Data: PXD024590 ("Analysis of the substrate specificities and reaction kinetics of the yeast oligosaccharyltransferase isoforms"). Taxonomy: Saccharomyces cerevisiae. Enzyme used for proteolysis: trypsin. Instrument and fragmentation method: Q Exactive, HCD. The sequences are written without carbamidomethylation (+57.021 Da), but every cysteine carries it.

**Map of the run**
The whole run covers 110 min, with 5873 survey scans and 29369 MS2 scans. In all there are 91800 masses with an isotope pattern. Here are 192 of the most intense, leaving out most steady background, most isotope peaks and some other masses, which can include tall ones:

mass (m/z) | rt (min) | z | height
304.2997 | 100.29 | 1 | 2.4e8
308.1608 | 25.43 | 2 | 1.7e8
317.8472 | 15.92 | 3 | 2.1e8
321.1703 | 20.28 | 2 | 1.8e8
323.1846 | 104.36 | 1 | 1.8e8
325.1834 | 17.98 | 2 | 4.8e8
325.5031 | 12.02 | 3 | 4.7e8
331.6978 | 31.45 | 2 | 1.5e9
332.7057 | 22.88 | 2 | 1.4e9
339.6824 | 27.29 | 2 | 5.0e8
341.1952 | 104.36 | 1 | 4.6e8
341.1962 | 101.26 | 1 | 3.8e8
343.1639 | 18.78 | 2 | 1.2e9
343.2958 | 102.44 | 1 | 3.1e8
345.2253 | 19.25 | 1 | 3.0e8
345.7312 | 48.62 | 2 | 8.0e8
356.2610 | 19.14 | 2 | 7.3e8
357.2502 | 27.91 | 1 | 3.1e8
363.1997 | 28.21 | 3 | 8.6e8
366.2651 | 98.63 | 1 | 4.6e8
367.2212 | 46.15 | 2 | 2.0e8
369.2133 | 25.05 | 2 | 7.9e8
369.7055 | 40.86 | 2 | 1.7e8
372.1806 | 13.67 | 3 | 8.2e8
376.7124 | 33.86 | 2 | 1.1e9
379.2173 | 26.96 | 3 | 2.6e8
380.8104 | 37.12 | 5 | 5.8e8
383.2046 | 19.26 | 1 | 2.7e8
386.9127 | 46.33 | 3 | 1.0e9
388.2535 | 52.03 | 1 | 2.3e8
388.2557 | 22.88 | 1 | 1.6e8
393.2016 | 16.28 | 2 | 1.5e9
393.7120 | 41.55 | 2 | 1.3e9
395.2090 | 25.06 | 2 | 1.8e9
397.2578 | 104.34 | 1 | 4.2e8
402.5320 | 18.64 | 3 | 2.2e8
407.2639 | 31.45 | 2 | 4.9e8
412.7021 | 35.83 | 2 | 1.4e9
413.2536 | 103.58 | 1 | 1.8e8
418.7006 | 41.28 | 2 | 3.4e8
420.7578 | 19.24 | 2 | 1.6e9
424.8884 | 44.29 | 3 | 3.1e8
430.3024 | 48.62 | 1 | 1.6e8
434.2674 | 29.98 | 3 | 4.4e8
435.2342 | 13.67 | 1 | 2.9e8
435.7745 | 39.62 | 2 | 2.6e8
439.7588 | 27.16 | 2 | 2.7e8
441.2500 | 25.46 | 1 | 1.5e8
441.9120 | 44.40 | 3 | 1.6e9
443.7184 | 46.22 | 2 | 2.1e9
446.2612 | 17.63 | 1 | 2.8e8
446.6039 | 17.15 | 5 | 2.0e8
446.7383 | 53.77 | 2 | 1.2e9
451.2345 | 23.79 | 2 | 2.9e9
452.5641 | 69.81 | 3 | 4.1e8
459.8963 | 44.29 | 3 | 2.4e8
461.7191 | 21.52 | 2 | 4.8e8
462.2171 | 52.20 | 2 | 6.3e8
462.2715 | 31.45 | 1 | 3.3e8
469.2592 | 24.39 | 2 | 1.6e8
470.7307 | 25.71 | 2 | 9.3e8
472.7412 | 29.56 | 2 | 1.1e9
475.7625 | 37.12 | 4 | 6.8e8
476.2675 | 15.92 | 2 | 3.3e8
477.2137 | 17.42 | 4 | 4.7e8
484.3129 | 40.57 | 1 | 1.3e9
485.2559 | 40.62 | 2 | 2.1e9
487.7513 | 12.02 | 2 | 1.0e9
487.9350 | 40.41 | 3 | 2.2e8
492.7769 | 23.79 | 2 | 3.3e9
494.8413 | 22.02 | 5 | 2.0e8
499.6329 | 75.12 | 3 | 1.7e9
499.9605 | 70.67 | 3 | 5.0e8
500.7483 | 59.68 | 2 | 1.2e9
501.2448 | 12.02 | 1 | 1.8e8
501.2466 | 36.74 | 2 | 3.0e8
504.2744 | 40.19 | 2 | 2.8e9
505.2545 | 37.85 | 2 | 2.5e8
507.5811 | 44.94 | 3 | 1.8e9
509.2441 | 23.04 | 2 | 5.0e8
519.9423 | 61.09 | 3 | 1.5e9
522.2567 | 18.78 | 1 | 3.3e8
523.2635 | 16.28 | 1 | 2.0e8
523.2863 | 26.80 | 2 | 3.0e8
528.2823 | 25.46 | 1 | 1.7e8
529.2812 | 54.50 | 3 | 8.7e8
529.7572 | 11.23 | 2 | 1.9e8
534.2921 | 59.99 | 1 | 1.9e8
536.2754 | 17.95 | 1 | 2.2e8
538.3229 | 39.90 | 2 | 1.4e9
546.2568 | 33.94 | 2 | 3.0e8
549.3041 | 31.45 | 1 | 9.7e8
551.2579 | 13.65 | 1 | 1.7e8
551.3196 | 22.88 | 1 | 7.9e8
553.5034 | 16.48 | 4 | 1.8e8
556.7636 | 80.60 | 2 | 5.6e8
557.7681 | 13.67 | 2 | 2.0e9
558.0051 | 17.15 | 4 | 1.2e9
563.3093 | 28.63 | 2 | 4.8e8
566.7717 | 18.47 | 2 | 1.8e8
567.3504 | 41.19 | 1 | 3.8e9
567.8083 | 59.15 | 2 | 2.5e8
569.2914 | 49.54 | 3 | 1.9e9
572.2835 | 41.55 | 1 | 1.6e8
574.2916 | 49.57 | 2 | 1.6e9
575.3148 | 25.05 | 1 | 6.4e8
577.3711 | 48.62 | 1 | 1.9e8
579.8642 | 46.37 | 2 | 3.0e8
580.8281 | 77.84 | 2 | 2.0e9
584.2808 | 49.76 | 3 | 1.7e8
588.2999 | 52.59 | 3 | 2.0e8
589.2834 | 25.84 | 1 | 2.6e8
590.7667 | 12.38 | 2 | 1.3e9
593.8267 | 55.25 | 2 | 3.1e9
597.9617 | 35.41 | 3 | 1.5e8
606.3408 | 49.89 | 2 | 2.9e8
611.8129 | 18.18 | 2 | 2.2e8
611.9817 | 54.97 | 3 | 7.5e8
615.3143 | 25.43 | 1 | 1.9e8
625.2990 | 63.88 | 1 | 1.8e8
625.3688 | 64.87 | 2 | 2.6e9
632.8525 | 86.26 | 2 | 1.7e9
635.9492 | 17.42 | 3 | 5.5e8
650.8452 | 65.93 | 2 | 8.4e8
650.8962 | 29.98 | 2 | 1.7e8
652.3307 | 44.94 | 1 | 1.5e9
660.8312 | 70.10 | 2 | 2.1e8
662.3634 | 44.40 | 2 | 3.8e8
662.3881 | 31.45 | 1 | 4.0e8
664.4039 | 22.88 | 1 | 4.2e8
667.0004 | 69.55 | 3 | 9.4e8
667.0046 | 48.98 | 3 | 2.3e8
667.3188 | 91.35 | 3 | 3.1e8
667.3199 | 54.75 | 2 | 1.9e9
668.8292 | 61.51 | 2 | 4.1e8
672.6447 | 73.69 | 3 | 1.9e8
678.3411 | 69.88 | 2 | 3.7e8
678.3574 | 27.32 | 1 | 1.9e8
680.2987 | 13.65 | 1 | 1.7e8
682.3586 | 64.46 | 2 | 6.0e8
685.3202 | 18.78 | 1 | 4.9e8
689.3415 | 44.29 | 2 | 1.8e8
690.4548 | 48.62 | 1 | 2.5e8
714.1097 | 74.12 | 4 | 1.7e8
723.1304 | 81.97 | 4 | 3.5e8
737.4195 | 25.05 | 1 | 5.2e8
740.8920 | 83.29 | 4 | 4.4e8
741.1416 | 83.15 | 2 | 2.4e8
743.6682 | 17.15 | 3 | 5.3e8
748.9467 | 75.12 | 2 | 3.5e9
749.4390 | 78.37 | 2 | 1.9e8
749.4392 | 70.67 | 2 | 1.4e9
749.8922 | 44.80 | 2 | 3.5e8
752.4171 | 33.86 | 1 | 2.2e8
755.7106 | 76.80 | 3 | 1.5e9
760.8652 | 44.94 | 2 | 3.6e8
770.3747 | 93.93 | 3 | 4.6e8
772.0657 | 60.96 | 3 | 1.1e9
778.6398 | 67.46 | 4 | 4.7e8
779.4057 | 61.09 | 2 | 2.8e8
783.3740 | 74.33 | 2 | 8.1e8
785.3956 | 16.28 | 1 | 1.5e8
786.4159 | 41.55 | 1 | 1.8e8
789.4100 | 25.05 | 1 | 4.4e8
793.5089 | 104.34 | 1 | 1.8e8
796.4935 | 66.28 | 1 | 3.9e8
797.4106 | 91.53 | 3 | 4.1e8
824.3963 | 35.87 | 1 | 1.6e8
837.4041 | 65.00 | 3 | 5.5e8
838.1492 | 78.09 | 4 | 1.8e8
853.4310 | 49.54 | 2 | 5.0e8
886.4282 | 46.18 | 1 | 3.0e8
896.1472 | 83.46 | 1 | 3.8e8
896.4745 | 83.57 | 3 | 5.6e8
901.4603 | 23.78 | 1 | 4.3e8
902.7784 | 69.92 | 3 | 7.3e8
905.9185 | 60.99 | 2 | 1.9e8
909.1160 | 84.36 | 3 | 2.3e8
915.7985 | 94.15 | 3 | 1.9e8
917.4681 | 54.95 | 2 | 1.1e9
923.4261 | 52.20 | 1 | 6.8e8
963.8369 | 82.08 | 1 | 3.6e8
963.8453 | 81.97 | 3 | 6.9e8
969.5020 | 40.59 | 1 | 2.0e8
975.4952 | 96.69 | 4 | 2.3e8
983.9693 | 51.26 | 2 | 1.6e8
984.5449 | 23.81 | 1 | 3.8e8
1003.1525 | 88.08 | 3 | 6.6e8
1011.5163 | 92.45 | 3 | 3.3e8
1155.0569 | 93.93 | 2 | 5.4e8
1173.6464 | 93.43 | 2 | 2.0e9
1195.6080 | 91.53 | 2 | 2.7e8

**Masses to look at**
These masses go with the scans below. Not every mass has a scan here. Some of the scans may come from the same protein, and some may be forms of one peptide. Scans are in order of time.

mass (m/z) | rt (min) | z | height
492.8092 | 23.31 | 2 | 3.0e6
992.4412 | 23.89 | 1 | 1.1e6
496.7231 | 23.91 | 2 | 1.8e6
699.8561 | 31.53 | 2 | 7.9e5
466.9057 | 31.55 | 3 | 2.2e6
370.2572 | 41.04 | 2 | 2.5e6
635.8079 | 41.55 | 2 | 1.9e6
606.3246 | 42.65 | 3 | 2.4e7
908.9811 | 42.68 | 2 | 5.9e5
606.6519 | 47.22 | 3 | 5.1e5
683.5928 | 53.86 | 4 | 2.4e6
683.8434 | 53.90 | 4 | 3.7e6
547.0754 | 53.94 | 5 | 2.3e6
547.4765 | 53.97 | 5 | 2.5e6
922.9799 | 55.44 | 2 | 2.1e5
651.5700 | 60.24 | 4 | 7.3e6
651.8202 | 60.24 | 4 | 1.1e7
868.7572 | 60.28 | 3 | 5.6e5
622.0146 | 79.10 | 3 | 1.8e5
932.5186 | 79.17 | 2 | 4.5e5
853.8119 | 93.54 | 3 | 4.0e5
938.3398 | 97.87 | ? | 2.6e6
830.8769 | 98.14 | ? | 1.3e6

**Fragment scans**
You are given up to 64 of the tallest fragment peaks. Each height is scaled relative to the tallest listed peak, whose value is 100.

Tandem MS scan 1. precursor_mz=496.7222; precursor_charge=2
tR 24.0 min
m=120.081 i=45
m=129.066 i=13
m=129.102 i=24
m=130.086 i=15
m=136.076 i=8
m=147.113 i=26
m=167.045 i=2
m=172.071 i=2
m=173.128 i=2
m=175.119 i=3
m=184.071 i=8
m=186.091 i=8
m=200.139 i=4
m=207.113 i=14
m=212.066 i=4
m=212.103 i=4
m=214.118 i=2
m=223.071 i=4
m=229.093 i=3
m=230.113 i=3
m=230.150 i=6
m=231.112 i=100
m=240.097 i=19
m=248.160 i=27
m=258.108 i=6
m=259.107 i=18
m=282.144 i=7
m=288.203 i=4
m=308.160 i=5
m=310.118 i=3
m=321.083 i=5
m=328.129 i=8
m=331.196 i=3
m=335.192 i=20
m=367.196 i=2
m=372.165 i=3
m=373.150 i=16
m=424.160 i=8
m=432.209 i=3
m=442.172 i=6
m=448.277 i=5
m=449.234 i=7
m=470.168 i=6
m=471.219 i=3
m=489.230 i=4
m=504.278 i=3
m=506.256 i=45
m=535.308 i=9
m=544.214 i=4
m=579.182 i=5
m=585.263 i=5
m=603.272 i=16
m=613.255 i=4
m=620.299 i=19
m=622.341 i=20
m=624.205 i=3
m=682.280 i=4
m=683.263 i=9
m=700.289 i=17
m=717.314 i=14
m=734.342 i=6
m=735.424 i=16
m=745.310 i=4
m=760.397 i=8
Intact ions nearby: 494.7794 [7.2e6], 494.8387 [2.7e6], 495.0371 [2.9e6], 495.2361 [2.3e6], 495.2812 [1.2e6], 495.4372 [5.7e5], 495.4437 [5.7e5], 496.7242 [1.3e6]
Assigned peaks: immonium F = 120.08; y1-H2O = 129.10; y1-NH3 = 130.09; y1 = 147.11; internal NG = 172.07; internal NN = 229.09; y2-H2O = 230.15; a2 = 231.11; y2 = 248.16; b2 = 259.11; y3 = 335.19; b3 = 373.15; y4-NH3 = 432.21; y4 = 449.23; b4-NH3 = 470.17; y5-NH3 = 489.23; y5 = 506.26; b5 = 544.21; y6-NH3 = 603.27; y6 = 620.30; y7-NH3 = 717.31; y7 = 734.34
Assignment: (-17.03)-QFNNGNSTK
Probability: 0.90

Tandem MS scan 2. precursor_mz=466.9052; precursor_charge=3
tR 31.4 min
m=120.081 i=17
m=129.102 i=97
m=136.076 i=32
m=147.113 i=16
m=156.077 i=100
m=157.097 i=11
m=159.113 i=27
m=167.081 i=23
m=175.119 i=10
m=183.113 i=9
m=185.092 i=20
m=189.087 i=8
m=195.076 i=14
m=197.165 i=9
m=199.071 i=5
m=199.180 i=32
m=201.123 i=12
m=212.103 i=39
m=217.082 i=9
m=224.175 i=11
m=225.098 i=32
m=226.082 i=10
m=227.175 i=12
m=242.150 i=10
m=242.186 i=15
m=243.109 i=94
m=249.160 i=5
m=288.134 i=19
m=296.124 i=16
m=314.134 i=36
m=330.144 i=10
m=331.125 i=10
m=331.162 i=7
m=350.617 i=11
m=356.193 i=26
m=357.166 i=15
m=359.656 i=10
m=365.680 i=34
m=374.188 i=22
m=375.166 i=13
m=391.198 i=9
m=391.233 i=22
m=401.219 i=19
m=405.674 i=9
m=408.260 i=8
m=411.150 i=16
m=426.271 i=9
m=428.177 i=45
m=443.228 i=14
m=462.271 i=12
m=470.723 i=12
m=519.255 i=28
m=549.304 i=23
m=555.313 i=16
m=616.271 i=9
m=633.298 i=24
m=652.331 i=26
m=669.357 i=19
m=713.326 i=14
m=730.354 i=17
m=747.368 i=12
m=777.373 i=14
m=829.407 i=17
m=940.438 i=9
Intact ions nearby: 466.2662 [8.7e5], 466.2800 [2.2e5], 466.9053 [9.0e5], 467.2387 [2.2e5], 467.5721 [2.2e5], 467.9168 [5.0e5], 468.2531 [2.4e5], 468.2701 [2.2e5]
Assigned peaks: immonium Y = 136.08; y1 = 156.08; internal PS-CO = 157.10; internal PS-H2O = 167.08; internal LS-H2O = 183.11; internal PS = 185.09; internal SE-CO = 189.09; internal SE-H2O = 199.07; internal LS = 201.12; internal NP = 212.10; internal SE = 217.08; b2-H2O = 224.18; y2-H2O = 225.10; b2 = 242.19; y2 = 243.11; internal PSE-H2O = 296.12; internal PSE = 314.13; internal SEN = 331.13; y3 = 356.19; y6-NH3++ = 357.17; y6++ = 365.68; internal PNY = 375.17; internal NYL = 391.20; b4-H2O = 408.26; b4 = 426.27; internal PSEN = 428.18; y4 = 519.26; b5 = 555.31; y5-NH3 = 616.27; y5 = 633.30; b6-NH3 = 652.33; b6 = 669.36; y6-NH3 = 713.33; y6 = 730.35
Assignment: KLPSENPNYLSH
Probability: 0.99

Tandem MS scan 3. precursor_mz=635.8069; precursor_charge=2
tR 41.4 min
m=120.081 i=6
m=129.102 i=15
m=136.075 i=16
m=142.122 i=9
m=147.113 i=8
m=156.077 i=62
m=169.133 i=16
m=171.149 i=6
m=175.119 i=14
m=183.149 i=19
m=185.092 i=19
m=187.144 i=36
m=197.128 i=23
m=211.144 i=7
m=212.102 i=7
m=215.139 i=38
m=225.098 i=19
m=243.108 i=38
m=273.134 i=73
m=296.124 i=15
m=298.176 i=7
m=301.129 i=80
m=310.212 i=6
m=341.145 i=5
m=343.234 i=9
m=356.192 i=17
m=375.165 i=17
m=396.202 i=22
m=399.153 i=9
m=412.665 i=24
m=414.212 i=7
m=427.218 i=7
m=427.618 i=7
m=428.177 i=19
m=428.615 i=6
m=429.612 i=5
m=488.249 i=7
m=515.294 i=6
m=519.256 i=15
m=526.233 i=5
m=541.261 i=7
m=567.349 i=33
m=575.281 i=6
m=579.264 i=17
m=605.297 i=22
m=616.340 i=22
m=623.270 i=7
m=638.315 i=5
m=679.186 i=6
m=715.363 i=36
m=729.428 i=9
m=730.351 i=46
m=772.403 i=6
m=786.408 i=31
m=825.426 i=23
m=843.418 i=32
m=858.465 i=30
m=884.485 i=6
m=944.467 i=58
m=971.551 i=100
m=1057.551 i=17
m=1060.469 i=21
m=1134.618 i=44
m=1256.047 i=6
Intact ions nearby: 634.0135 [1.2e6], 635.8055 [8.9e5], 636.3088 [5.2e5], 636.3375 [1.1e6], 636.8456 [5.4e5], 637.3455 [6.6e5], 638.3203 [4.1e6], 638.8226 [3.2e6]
Against scan 2, the neutral mass is about 128.09 Da lighter. Shared peaks include that scan's y1, y2, y3, y4 and y6. Shifted by that mass: scan 2's b4 to 298.18 (b3 here), b5 to 427.22 (b4 here), b6 to 541.26 (b5 here).
Assigned peaks: immonium Y = 136.08; y1 = 156.08; a2 = 183.15; b2 = 211.14; y2-H2O = 225.10; y2 = 243.11; b3 = 298.18; internal ENP = 341.15; y3 = 356.19; internal PNY = 375.17; b4 = 427.22; internal PSEN = 428.18; internal PNYL = 488.25; y4 = 519.26; b5 = 541.26; internal PNYLS = 575.28; y10++ = 579.26; b6 = 638.32; y6 = 730.35; y9 = 1060.47
Assignment: LPSENPNYLSH
Probability: 0.99

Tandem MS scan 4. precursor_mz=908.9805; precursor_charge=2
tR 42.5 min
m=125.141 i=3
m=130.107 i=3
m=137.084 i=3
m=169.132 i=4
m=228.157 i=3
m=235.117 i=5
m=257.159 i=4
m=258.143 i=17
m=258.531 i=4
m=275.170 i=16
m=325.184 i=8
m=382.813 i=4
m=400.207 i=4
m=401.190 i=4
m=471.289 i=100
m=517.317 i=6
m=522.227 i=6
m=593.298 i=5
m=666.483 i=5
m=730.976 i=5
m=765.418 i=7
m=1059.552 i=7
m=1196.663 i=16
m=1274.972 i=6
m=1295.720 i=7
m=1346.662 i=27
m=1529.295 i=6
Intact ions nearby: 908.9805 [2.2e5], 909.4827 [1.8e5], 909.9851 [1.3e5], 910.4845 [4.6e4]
Assigned peaks: internal PH = 235.12; y2-H2O = 257.16; y2-NH3 = 258.14; y2 = 275.17; internal PNL = 325.18; y4 = 471.29; b5 = 522.23; y14++ = 765.42; y11 = 1196.66; y12 = 1295.72; b13 = 1346.66
Assignment: SAEPHVNSSPNLIPVQK
Probability: 0.90

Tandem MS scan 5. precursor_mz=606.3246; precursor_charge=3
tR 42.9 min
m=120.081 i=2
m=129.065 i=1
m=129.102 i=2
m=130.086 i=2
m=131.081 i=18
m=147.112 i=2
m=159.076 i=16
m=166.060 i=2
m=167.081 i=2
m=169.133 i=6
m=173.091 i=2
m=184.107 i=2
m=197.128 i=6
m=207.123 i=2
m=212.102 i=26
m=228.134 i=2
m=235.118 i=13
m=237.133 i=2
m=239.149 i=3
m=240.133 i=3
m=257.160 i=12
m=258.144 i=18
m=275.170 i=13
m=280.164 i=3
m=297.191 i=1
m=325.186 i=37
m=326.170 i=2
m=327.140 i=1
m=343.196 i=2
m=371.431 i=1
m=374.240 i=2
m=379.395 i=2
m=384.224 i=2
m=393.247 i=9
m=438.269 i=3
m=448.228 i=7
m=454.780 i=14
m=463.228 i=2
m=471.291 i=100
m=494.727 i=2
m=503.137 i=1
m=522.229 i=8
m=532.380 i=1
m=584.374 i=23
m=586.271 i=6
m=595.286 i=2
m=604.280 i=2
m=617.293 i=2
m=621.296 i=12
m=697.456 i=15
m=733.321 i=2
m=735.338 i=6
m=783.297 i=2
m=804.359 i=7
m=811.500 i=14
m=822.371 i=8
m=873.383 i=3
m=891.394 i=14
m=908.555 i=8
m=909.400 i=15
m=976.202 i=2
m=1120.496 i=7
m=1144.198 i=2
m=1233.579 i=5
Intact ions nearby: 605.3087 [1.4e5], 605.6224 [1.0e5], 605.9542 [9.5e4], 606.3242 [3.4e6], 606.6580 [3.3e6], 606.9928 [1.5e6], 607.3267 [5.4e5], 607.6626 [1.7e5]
Same neutral mass as scan 4, in a different charge state and at about the same time. Shared peaks include scan 4's b5, y2 and y4.
Assigned peaks: y1-H2O = 129.10; y1-NH3 = 130.09; a2 = 131.08; y1 = 147.11; b2 = 159.08; internal PV-CO = 169.13; internal PN-CO = 184.11; internal PV = 197.13; internal PH-CO = 207.12; internal PN = 212.10; internal NL = 228.13; internal PH = 235.12; internal HV = 237.13; y2-H2O = 257.16; y2-NH3 = 258.14; y2 = 275.17; internal PNL = 325.19; y3 = 374.24; internal PNLI = 438.27; internal PHVN = 448.23; y8++ = 454.78; internal EPHV = 463.23; y4 = 471.29; b10-H2O++ = 494.73; b5 = 522.23; y5 = 584.37; b12++ = 617.29; b6 = 621.30; y6 = 697.46; b7 = 735.34; b8-H2O = 804.36; y7 = 811.50; b8 = 822.37; b9-H2O = 891.39; y8 = 908.56; b9 = 909.40; b11 = 1120.50; b12 = 1233.58
Assignment: SAEPHVNSSPNLIPVQK
Probability: 0.99

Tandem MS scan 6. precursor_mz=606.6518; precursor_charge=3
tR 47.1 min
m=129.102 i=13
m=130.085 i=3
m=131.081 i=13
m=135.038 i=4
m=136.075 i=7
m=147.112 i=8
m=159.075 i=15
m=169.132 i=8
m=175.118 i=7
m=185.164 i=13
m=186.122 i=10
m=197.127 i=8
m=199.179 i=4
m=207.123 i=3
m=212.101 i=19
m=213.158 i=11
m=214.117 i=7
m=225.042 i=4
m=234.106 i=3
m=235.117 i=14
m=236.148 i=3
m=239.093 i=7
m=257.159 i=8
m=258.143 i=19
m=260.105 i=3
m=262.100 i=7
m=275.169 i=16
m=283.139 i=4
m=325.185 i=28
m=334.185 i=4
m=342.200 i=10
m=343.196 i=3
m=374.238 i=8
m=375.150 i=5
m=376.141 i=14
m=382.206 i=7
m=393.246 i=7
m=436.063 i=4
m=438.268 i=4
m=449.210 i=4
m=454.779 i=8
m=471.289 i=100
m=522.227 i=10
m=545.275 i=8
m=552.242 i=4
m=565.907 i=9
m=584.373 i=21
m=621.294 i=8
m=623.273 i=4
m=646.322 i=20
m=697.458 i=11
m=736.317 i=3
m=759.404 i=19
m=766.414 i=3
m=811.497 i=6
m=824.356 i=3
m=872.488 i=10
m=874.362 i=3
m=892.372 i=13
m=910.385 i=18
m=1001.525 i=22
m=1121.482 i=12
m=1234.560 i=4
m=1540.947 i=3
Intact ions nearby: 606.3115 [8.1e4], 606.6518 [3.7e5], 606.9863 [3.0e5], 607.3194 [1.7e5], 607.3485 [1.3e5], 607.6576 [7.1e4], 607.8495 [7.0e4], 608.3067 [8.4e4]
Against scan 5, the neutral mass is about 0.98 Da heavier. Recurring here: scan 5's y1, y2, y3, y4, y5, y6, y7 and y8++. Shifted by that mass: scan 5's b7 to 736.32, b9 to 910.39, b11 to 1121.48, b12 to 1234.56.
Assigned peaks: y1-H2O = 129.10; y1-NH3 = 130.09; a2 = 131.08; y1 = 147.11; b2 = 159.08; internal PV-CO = 169.13; internal PV = 197.13; internal PH-CO = 207.12; internal PN = 212.10; internal PH = 235.12; y4++ = 236.15; y2-H2O = 257.16; y2-NH3 = 258.14; y2 = 275.17; internal PNL = 325.19; internal PHV = 334.19; y3 = 374.24; internal PNLI = 438.27; internal PHVN(+0.98) = 449.21; y8++ = 454.78; y4 = 471.29; b5 = 522.23; b11-H2O++ = 552.24; y5 = 584.37; b6 = 621.29; internal PHVN(+0.98)SS = 623.27; y6 = 697.46; b7 = 736.32; y7 = 811.50; b9-H2O = 892.37; b9 = 910.39; b11 = 1121.48; b12 = 1234.56
Assignment: SAEPHVN(+0.98)SSPNLIPVQK
Probability: 0.99

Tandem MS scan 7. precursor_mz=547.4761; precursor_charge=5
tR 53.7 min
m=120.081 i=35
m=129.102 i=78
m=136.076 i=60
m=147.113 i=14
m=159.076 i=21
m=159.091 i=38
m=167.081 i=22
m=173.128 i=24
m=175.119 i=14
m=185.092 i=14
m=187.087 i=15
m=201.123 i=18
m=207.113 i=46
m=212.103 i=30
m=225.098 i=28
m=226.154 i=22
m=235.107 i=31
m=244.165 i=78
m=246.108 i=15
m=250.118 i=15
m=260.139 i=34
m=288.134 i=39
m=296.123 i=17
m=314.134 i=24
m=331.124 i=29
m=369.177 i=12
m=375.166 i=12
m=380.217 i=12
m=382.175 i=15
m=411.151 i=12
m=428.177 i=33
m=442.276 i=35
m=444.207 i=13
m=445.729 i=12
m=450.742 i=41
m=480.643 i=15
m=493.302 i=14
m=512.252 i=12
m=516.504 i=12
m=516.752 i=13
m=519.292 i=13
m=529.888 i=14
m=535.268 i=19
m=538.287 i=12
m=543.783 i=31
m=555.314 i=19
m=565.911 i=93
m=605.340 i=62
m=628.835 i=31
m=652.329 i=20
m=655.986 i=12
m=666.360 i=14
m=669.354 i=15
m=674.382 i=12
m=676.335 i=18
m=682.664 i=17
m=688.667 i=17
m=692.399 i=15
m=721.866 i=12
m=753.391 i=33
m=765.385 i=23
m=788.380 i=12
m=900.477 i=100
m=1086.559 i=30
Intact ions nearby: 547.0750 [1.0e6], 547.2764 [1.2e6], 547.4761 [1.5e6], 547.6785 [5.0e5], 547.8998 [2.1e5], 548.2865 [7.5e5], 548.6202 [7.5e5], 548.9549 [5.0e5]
Assigned peaks: immonium F = 120.08; y1-H2O = 129.10; immonium Y = 136.08; y1 = 147.11; y2-H2O = 226.15; y2 = 244.17; internal PSE-H2O = 296.12; internal PSE = 314.13; internal SEN = 331.12; internal PNY = 375.17; internal SFF = 382.18; internal PSEN = 428.18; y7++ = 445.73; y4 = 519.29; b5-NH3 = 538.29; b5 = 555.31; b6-NH3 = 652.33; y17+++ = 655.99; y5 = 666.36; b6 = 669.35; y12++ = 676.34; y6 = 753.39; y14++ = 788.38
Assignment: KLPSENPNYLSHSLSSSHSFFQPK with an M+2 precursor
Probability: 0.85
Runners-up: something else, 0.15

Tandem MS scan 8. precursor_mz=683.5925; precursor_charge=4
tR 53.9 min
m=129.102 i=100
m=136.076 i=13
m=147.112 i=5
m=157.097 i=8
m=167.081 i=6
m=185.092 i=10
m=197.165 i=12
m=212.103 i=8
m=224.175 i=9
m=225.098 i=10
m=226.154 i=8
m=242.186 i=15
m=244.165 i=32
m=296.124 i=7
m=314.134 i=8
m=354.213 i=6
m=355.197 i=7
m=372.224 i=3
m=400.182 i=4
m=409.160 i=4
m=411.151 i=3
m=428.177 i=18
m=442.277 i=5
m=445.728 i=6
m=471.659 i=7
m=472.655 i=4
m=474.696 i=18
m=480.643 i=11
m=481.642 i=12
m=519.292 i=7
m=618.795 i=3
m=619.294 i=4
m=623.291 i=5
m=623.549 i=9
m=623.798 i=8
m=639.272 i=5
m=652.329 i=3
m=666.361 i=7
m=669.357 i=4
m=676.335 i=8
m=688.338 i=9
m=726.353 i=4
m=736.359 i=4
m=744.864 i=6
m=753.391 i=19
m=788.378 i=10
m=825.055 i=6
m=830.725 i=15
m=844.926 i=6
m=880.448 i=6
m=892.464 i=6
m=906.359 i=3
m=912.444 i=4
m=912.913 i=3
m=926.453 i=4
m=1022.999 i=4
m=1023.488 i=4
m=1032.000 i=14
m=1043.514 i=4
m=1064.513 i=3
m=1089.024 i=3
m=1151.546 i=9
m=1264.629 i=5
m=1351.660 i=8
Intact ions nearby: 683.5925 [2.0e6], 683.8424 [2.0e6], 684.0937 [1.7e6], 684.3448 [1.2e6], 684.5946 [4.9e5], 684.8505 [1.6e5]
Compared with scan 2, the neutral mass is about 1332.65 Da heavier. The peaks in common include that scan's b2 and b6. Moved by the same mass, divided by the ion's charge: scan 2's y6++ to 1032.00 (y18++ here).
Assigned peaks: y1-H2O = 129.10; immonium Y = 136.08; y1 = 147.11; internal PS-CO = 157.10; internal PS-H2O = 167.08; internal PS = 185.09; internal NP = 212.10; b2-H2O = 224.18; internal SH = 225.10; y2-H2O = 226.15; b2 = 242.19; y2 = 244.17; internal PSE-H2O = 296.12; internal PSE = 314.13; y3-H2O = 354.21; y3-NH3 = 355.20; y3 = 372.22; internal PSEN = 428.18; y7++ = 445.73; y4 = 519.29; internal PSENPN = 639.27; b6-NH3 = 652.33; y5 = 666.36; b6 = 669.36; y12++ = 676.34; y18+++ = 688.34; y19+++ = 726.35; y6-NH3 = 736.36; y13++ = 744.86; y6 = 753.39; y14++ = 788.38; y22+++ = 830.73; y15++ = 844.93; b8 = 880.45; b17-H2O++ = 912.44; y16++ = 926.45; y18-H2O++ = 1023.00; y18-NH3++ = 1023.49; y18++ = 1032.00; b9 = 1043.51; y9 = 1064.51; y19++ = 1089.02; y10 = 1151.55; y11 = 1264.63; y12 = 1351.66
Assignment: KLPSENPNYLSHSLSSSHSFFQPK
Probability: 0.99

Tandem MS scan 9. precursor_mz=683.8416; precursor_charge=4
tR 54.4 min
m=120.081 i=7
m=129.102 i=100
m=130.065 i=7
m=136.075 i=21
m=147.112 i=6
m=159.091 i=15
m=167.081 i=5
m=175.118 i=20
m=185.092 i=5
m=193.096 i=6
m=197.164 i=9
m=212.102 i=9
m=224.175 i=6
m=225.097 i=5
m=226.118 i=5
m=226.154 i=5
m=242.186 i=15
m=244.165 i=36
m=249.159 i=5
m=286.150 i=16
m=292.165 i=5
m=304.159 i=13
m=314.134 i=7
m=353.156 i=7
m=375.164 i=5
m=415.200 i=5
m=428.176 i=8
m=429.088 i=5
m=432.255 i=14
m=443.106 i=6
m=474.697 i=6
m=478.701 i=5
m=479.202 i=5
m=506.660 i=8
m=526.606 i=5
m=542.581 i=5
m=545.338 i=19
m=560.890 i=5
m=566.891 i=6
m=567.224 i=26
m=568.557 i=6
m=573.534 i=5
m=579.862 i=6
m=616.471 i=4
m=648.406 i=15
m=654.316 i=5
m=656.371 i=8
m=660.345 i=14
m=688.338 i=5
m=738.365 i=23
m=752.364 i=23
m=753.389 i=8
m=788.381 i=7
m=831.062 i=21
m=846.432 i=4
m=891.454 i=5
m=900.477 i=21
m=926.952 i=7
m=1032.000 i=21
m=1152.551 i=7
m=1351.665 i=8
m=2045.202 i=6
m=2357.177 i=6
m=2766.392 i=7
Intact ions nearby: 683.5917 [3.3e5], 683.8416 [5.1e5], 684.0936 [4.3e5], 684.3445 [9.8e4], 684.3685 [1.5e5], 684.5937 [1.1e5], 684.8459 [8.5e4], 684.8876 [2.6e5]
Assigned peaks: immonium F = 120.08; y1-H2O = 129.10; immonium Y = 136.08; y1 = 147.11; b2-H2O = 224.18; y2-H2O = 226.15; b2 = 242.19; y2 = 244.17; internal PSE = 314.13; internal PNY = 375.16; internal PSEN = 428.18; y18+++ = 688.34; b20+++ = 738.37; y6 = 753.39; y14++ = 788.38; y18++ = 1032.00; y12 = 1351.67
Assignment: KLPSENPNYLSHSLSSSHSFFQPK with an M+1 precursor
Probability: 0.75
Runners-up: KLPSEN(+0.98)PNYLSHSLSSSHSFFQPK, 0.15
Deamidation and a 13C precursor both add about 1 Da.

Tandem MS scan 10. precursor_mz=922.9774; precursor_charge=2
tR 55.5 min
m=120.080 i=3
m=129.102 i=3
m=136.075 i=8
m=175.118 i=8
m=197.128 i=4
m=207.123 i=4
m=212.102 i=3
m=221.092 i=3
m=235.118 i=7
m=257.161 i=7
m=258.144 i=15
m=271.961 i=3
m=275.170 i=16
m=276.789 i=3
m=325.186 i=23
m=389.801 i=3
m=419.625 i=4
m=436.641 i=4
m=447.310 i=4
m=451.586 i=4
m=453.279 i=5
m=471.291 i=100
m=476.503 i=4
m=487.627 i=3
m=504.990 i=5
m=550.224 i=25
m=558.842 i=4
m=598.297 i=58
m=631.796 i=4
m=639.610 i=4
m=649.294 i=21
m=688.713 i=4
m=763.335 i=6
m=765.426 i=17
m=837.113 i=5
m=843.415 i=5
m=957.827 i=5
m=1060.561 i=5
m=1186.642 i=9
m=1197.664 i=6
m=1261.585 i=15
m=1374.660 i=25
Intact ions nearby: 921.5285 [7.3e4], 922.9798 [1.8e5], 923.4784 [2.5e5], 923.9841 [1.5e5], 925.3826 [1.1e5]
Assigned peaks: y1-H2O = 129.10; internal PV = 197.13; internal PH-CO = 207.12; internal PN = 212.10; internal PH = 235.12; y2-H2O = 257.16; y2-NH3 = 258.14; y2 = 275.17; internal PNL = 325.19; y4-H2O = 453.28; y4 = 471.29; b5 = 550.22; b6 = 649.29; b7 = 763.34; y14++ = 765.43; b12 = 1261.59; b13 = 1374.66
Assignment: (+27.99)-SAEPHVNSSPNLIPVQK
Probability: 0.35
Runners-up: something else, 0.65

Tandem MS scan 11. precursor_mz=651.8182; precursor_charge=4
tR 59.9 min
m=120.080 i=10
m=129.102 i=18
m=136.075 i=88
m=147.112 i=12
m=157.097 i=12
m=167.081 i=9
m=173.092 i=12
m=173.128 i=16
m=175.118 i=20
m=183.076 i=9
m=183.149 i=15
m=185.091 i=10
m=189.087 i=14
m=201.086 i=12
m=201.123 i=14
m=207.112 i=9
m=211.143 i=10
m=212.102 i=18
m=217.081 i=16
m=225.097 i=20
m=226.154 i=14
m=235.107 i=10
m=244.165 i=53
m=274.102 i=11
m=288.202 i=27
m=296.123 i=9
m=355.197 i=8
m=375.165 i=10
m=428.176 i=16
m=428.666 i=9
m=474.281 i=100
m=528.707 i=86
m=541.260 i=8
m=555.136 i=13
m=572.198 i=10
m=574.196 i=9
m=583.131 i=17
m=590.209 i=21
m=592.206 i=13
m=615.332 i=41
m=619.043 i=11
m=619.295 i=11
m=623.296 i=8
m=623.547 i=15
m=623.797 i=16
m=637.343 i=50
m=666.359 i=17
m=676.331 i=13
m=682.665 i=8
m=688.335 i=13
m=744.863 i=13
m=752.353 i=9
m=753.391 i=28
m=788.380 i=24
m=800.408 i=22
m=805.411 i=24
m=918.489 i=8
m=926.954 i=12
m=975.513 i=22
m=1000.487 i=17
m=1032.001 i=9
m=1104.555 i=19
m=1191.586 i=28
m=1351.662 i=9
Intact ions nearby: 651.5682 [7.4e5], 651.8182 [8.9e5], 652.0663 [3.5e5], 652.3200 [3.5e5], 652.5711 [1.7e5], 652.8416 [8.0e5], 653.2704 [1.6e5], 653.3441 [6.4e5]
Assigned peaks: immonium F = 120.08; y1-H2O = 129.10; immonium Y = 136.08; y1 = 147.11; a2 = 183.15; b2 = 211.14; y2-H2O = 226.15; y2 = 244.17; y3-NH3 = 355.20; internal PNY = 375.17; internal PSEN = 428.18; b5 = 541.26; y22++++ = 623.30; y22++++ isotope = 623.55; y22++++ 2nd isotope = 623.80; y5 = 666.36; y12++ = 676.33; y18+++ = 688.34; y13++ = 744.86; b7 = 752.35; y6 = 753.39; y14++ = 788.38; y18++ = 1032.00; y12 = 1351.66
Assignment: LPSENPNYLSHSLSSSHSFFQPK with an M+1 precursor
Probability: 0.90

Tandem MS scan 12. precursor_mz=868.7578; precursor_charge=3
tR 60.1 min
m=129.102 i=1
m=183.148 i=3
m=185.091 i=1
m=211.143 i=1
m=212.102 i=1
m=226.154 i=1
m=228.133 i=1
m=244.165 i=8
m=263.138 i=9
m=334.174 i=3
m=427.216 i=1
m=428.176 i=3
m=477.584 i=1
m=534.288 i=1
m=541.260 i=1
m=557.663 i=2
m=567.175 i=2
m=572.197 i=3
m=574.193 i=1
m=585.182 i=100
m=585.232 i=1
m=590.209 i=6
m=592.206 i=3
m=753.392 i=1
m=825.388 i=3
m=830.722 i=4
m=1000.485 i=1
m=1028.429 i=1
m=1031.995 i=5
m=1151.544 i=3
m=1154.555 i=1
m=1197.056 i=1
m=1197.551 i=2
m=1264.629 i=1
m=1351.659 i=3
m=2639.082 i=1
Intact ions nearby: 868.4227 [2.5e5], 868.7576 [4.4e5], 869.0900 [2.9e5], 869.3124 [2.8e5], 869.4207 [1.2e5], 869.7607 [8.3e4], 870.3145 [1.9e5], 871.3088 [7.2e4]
Assigned peaks: y1-H2O = 129.10; a2 = 183.15; b2 = 211.14; y2-H2O = 226.15; y2 = 244.17; b4 = 427.22; b5 = 541.26; y6 = 753.39; y22+++ = 830.72; y18++ = 1032.00; y10 = 1151.54; y21++ = 1197.06; y21++ isotope = 1197.55; y11 = 1264.63; y12 = 1351.66
Assignment: LPSENPNYLSHSLSSSHSFFQPK with an M+1 precursor
Probability: 0.90

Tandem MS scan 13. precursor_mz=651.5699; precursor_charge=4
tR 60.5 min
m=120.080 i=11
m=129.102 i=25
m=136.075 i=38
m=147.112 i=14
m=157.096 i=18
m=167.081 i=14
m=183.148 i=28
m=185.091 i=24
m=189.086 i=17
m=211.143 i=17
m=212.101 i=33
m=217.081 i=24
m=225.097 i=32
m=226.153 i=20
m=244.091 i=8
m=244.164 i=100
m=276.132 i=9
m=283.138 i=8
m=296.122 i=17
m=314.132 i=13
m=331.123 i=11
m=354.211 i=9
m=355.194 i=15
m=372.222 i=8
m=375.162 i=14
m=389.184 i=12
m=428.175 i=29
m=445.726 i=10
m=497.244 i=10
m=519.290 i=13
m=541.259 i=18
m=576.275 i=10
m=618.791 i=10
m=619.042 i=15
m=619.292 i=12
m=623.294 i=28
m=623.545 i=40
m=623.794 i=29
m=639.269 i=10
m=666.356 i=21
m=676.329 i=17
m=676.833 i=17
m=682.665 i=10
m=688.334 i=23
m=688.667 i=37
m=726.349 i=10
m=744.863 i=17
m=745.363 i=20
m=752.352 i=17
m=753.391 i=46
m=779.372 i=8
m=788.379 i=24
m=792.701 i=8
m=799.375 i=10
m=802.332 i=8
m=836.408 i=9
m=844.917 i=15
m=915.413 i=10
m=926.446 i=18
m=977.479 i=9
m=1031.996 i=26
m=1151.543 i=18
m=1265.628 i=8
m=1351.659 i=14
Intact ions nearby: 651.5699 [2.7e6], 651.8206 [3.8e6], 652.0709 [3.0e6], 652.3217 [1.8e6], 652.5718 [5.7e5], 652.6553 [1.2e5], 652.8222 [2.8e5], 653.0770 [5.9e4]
Compared with scan 8, this peptide measures about 128.09 Da lighter. The peaks in common include scan 8's y12++, y13++, y14++, y15++, y16++, y18++, y18+++ and y19+++. Moved by the same mass: scan 8's b6 to 541.26 (b5 here), b8 to 752.35 (b7 here), b9 to 915.41 (b8 here).
Assigned peaks: immonium F = 120.08; y1-H2O = 129.10; immonium Y = 136.08; y1 = 147.11; internal PS-CO = 157.10; internal PS-H2O = 167.08; a2 = 183.15; internal PS = 185.09; internal SE-CO = 189.09; b2 = 211.14; internal NP = 212.10; internal SE = 217.08; internal SH = 225.10; y2-H2O = 226.15; internal EN = 244.09; y2 = 244.16; internal FQ = 276.13; internal PSE-H2O = 296.12; internal PSE = 314.13; internal SEN = 331.12; y3-H2O = 354.21; y3-NH3 = 355.19; y3 = 372.22; internal PNY = 375.16; internal PSEN = 428.18; y7++ = 445.73; y4 = 519.29; b5 = 541.26; y10++ = 576.28; y22++++ = 623.29; y22++++ isotope = 623.55; y22++++ 2nd isotope = 623.79; internal PSENPN = 639.27; y5 = 666.36; y12++ = 676.33; y12++ isotope = 676.83; y18+++ = 688.33; y18+++ isotope = 688.67; y19+++ = 726.35; y13++ = 744.86; y13++ isotope = 745.36; b7 = 752.35; y6 = 753.39; y14-H2O++ = 779.37; y14++ = 788.38; y15-NH3++ = 836.41; y15++ = 844.92; b8 = 915.41; y16++ = 926.45; y8 = 977.48; y18++ = 1032.00; y10 = 1151.54; y12 = 1351.66
Assignment: LPSENPNYLSHSLSSSHSFFQPK
Probability: 0.99

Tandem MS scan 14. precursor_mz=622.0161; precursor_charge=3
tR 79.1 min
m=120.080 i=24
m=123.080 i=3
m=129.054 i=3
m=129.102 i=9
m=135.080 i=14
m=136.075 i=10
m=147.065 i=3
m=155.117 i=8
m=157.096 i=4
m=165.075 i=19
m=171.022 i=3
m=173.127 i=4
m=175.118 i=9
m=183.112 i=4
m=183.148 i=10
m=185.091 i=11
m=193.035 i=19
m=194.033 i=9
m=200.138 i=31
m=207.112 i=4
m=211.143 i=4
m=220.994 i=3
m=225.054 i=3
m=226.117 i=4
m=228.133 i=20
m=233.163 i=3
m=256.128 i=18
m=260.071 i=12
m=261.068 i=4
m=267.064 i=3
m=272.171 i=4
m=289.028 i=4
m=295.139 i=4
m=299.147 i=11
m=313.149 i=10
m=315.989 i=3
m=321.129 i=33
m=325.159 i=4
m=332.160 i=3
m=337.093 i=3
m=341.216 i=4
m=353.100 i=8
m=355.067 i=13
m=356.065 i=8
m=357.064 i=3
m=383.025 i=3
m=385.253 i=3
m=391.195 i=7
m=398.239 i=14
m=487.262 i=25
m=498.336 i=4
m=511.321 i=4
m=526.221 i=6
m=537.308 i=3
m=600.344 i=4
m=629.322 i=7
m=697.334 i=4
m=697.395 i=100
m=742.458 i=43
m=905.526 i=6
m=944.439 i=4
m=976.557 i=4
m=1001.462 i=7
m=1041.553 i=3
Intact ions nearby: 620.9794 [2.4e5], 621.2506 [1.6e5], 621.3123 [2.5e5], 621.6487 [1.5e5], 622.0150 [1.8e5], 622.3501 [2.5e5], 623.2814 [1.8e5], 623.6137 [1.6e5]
Assigned peaks: y1 = 175.12; a2 = 200.14; b2 = 228.13; internal PSQ-H2O = 295.14; internal PSQ = 313.15; b3 = 341.22; b4 = 398.24; y4 = 487.26; b5 = 511.32; y5 = 600.34; y6 = 697.40
Assignment: NILGIPSQSGSIPLPQSR
Probability: 0.99

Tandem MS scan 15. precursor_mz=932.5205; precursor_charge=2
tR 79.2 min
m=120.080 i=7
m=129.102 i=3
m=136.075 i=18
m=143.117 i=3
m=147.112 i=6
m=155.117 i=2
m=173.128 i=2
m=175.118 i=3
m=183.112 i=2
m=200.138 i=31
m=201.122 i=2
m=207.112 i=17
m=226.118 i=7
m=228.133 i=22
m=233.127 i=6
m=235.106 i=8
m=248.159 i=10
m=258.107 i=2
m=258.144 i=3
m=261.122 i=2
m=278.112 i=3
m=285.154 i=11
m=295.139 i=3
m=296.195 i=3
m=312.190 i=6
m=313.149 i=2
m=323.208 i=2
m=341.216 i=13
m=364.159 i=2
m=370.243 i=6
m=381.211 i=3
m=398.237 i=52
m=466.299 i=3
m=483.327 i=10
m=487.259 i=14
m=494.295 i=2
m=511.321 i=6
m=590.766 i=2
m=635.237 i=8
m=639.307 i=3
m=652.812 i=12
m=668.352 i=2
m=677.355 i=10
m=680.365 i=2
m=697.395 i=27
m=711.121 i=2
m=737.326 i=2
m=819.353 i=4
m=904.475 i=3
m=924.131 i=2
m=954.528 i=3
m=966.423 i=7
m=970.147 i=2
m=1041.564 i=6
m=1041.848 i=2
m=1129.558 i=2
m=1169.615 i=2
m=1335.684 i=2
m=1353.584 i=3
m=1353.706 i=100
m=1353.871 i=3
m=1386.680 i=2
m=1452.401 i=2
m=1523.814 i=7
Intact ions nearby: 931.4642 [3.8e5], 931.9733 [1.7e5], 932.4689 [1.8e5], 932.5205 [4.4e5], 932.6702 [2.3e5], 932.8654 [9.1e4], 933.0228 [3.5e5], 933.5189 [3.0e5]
The same neutral mass as scan 14, at another charge and at about the same time. The peaks in common include that scan's b2, b3, b4, b5, y1, y4 and y6.
Assigned peaks: internal SI-CO = 173.13; y1 = 175.12; internal SI-H2O = 183.11; a2 = 200.14; internal SI = 201.12; internal PQ = 226.12; b2 = 228.13; internal GSI = 258.14; internal PSQ-H2O = 295.14; internal PSQ = 313.15; b3-H2O = 323.21; b3 = 341.22; a4 = 370.24; b4-NH3 = 381.21; b4 = 398.24; a5 = 483.33; y4 = 487.26; b5-NH3 = 494.30; b5 = 511.32; y13-H2O++ = 668.35; y13++ = 677.36; y6-NH3 = 680.37; y6 = 697.40; y9 = 954.53; y10 = 1041.56; y11 = 1169.62; y13-H2O = 1335.68; y13 = 1353.71; y15 = 1523.81
Assignment: NILGIPSQSGSIPLPQSR
Probability: 0.99

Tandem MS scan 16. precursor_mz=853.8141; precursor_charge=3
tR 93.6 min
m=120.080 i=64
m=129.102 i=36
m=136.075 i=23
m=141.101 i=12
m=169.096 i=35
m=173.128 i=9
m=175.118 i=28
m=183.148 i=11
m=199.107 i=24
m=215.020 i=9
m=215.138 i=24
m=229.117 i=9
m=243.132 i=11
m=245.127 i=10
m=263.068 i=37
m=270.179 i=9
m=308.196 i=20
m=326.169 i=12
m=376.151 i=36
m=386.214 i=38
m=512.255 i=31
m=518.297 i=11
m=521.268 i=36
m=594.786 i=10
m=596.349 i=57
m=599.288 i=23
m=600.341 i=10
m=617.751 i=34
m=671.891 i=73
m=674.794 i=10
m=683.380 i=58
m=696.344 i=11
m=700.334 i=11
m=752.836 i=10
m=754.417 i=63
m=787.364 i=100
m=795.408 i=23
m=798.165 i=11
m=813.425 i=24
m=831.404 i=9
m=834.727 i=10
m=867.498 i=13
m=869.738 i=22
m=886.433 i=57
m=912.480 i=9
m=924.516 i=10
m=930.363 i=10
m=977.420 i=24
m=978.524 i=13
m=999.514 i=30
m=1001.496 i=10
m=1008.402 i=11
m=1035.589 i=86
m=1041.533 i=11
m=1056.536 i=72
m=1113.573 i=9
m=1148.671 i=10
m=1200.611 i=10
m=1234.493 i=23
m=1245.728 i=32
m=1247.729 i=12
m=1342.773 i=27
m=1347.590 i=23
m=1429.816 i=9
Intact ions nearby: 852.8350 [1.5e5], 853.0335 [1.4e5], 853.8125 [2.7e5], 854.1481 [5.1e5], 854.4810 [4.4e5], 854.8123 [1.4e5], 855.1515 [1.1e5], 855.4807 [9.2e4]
Assigned peaks: immonium F = 120.08; internal PA-CO = 141.10; internal PA = 169.10; y1 = 175.12; internal TP = 199.11; a2 = 215.14; b2 = 243.13; internal PF = 245.13; internal PPL = 308.20; b3-H2O = 326.17; y3 = 386.21; y10++ = 518.30; y5 = 596.35; y13++ = 671.89; y6 = 683.38; y7 = 754.42; y8 = 867.50; b9-H2O = 999.51; y10 = 1035.59; b10-NH3 = 1113.57; y11 = 1148.67; b11-NH3 = 1200.61; y12 = 1245.73; y13 = 1342.77; y14 = 1429.82
Assignment: IETLTNTPFISPPLPAIASPIPNR
Probability: 0.99

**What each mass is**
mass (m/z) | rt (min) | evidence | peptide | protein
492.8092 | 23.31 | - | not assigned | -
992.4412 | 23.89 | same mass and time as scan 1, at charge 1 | (-17.03)-QFNNGNSTK | VTS1
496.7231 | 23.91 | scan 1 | (-17.03)-QFNNGNSTK | VTS1
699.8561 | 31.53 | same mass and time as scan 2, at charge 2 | KLPSENPNYLSH | VTS1
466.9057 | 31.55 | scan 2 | KLPSENPNYLSH | VTS1
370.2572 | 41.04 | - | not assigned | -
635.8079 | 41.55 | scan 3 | LPSENPNYLSH | VTS1
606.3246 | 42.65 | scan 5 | SAEPHVNSSPNLIPVQK | VTS1
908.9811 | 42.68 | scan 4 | SAEPHVNSSPNLIPVQK | VTS1
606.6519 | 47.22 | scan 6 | SAEPHVN(+0.98)SSPNLIPVQK | VTS1
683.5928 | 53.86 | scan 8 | KLPSENPNYLSHSLSSSHSFFQPK | VTS1
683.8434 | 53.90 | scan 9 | KLPSENPNYLSHSLSSSHSFFQPK with an M+1 precursor (uncertain) | VTS1
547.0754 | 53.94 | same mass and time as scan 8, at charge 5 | KLPSENPNYLSHSLSSSHSFFQPK | VTS1
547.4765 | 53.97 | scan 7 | KLPSENPNYLSHSLSSSHSFFQPK with an M+2 precursor | VTS1
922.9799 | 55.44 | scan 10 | (+27.99)-SAEPHVNSSPNLIPVQK (only a guess) | VTS1, if the peptide is right
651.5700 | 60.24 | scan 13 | LPSENPNYLSHSLSSSHSFFQPK | VTS1
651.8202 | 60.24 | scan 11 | LPSENPNYLSHSLSSSHSFFQPK with an M+1 precursor | VTS1
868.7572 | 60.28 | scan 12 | LPSENPNYLSHSLSSSHSFFQPK with an M+1 precursor | VTS1
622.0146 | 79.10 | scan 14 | NILGIPSQSGSIPLPQSR | VTS1
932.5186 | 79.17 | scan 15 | NILGIPSQSGSIPLPQSR | VTS1
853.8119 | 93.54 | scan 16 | IETLTNTPFISPPLPAIASPIPNR | VTS1
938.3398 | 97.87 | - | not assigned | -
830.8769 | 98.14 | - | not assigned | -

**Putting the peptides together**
- Scans 1, 2, 3, 4, 5, 6, 7, 8, 9, 11, 12, 13, 14, 15 and 16: 8 peptides of RNA-binding protein VTS1 (VTS1, Q08831). These scans cover residues 152-169, 230-253, 311-336 and 339-362 of its 523 residues. Scan 10 may belong here too.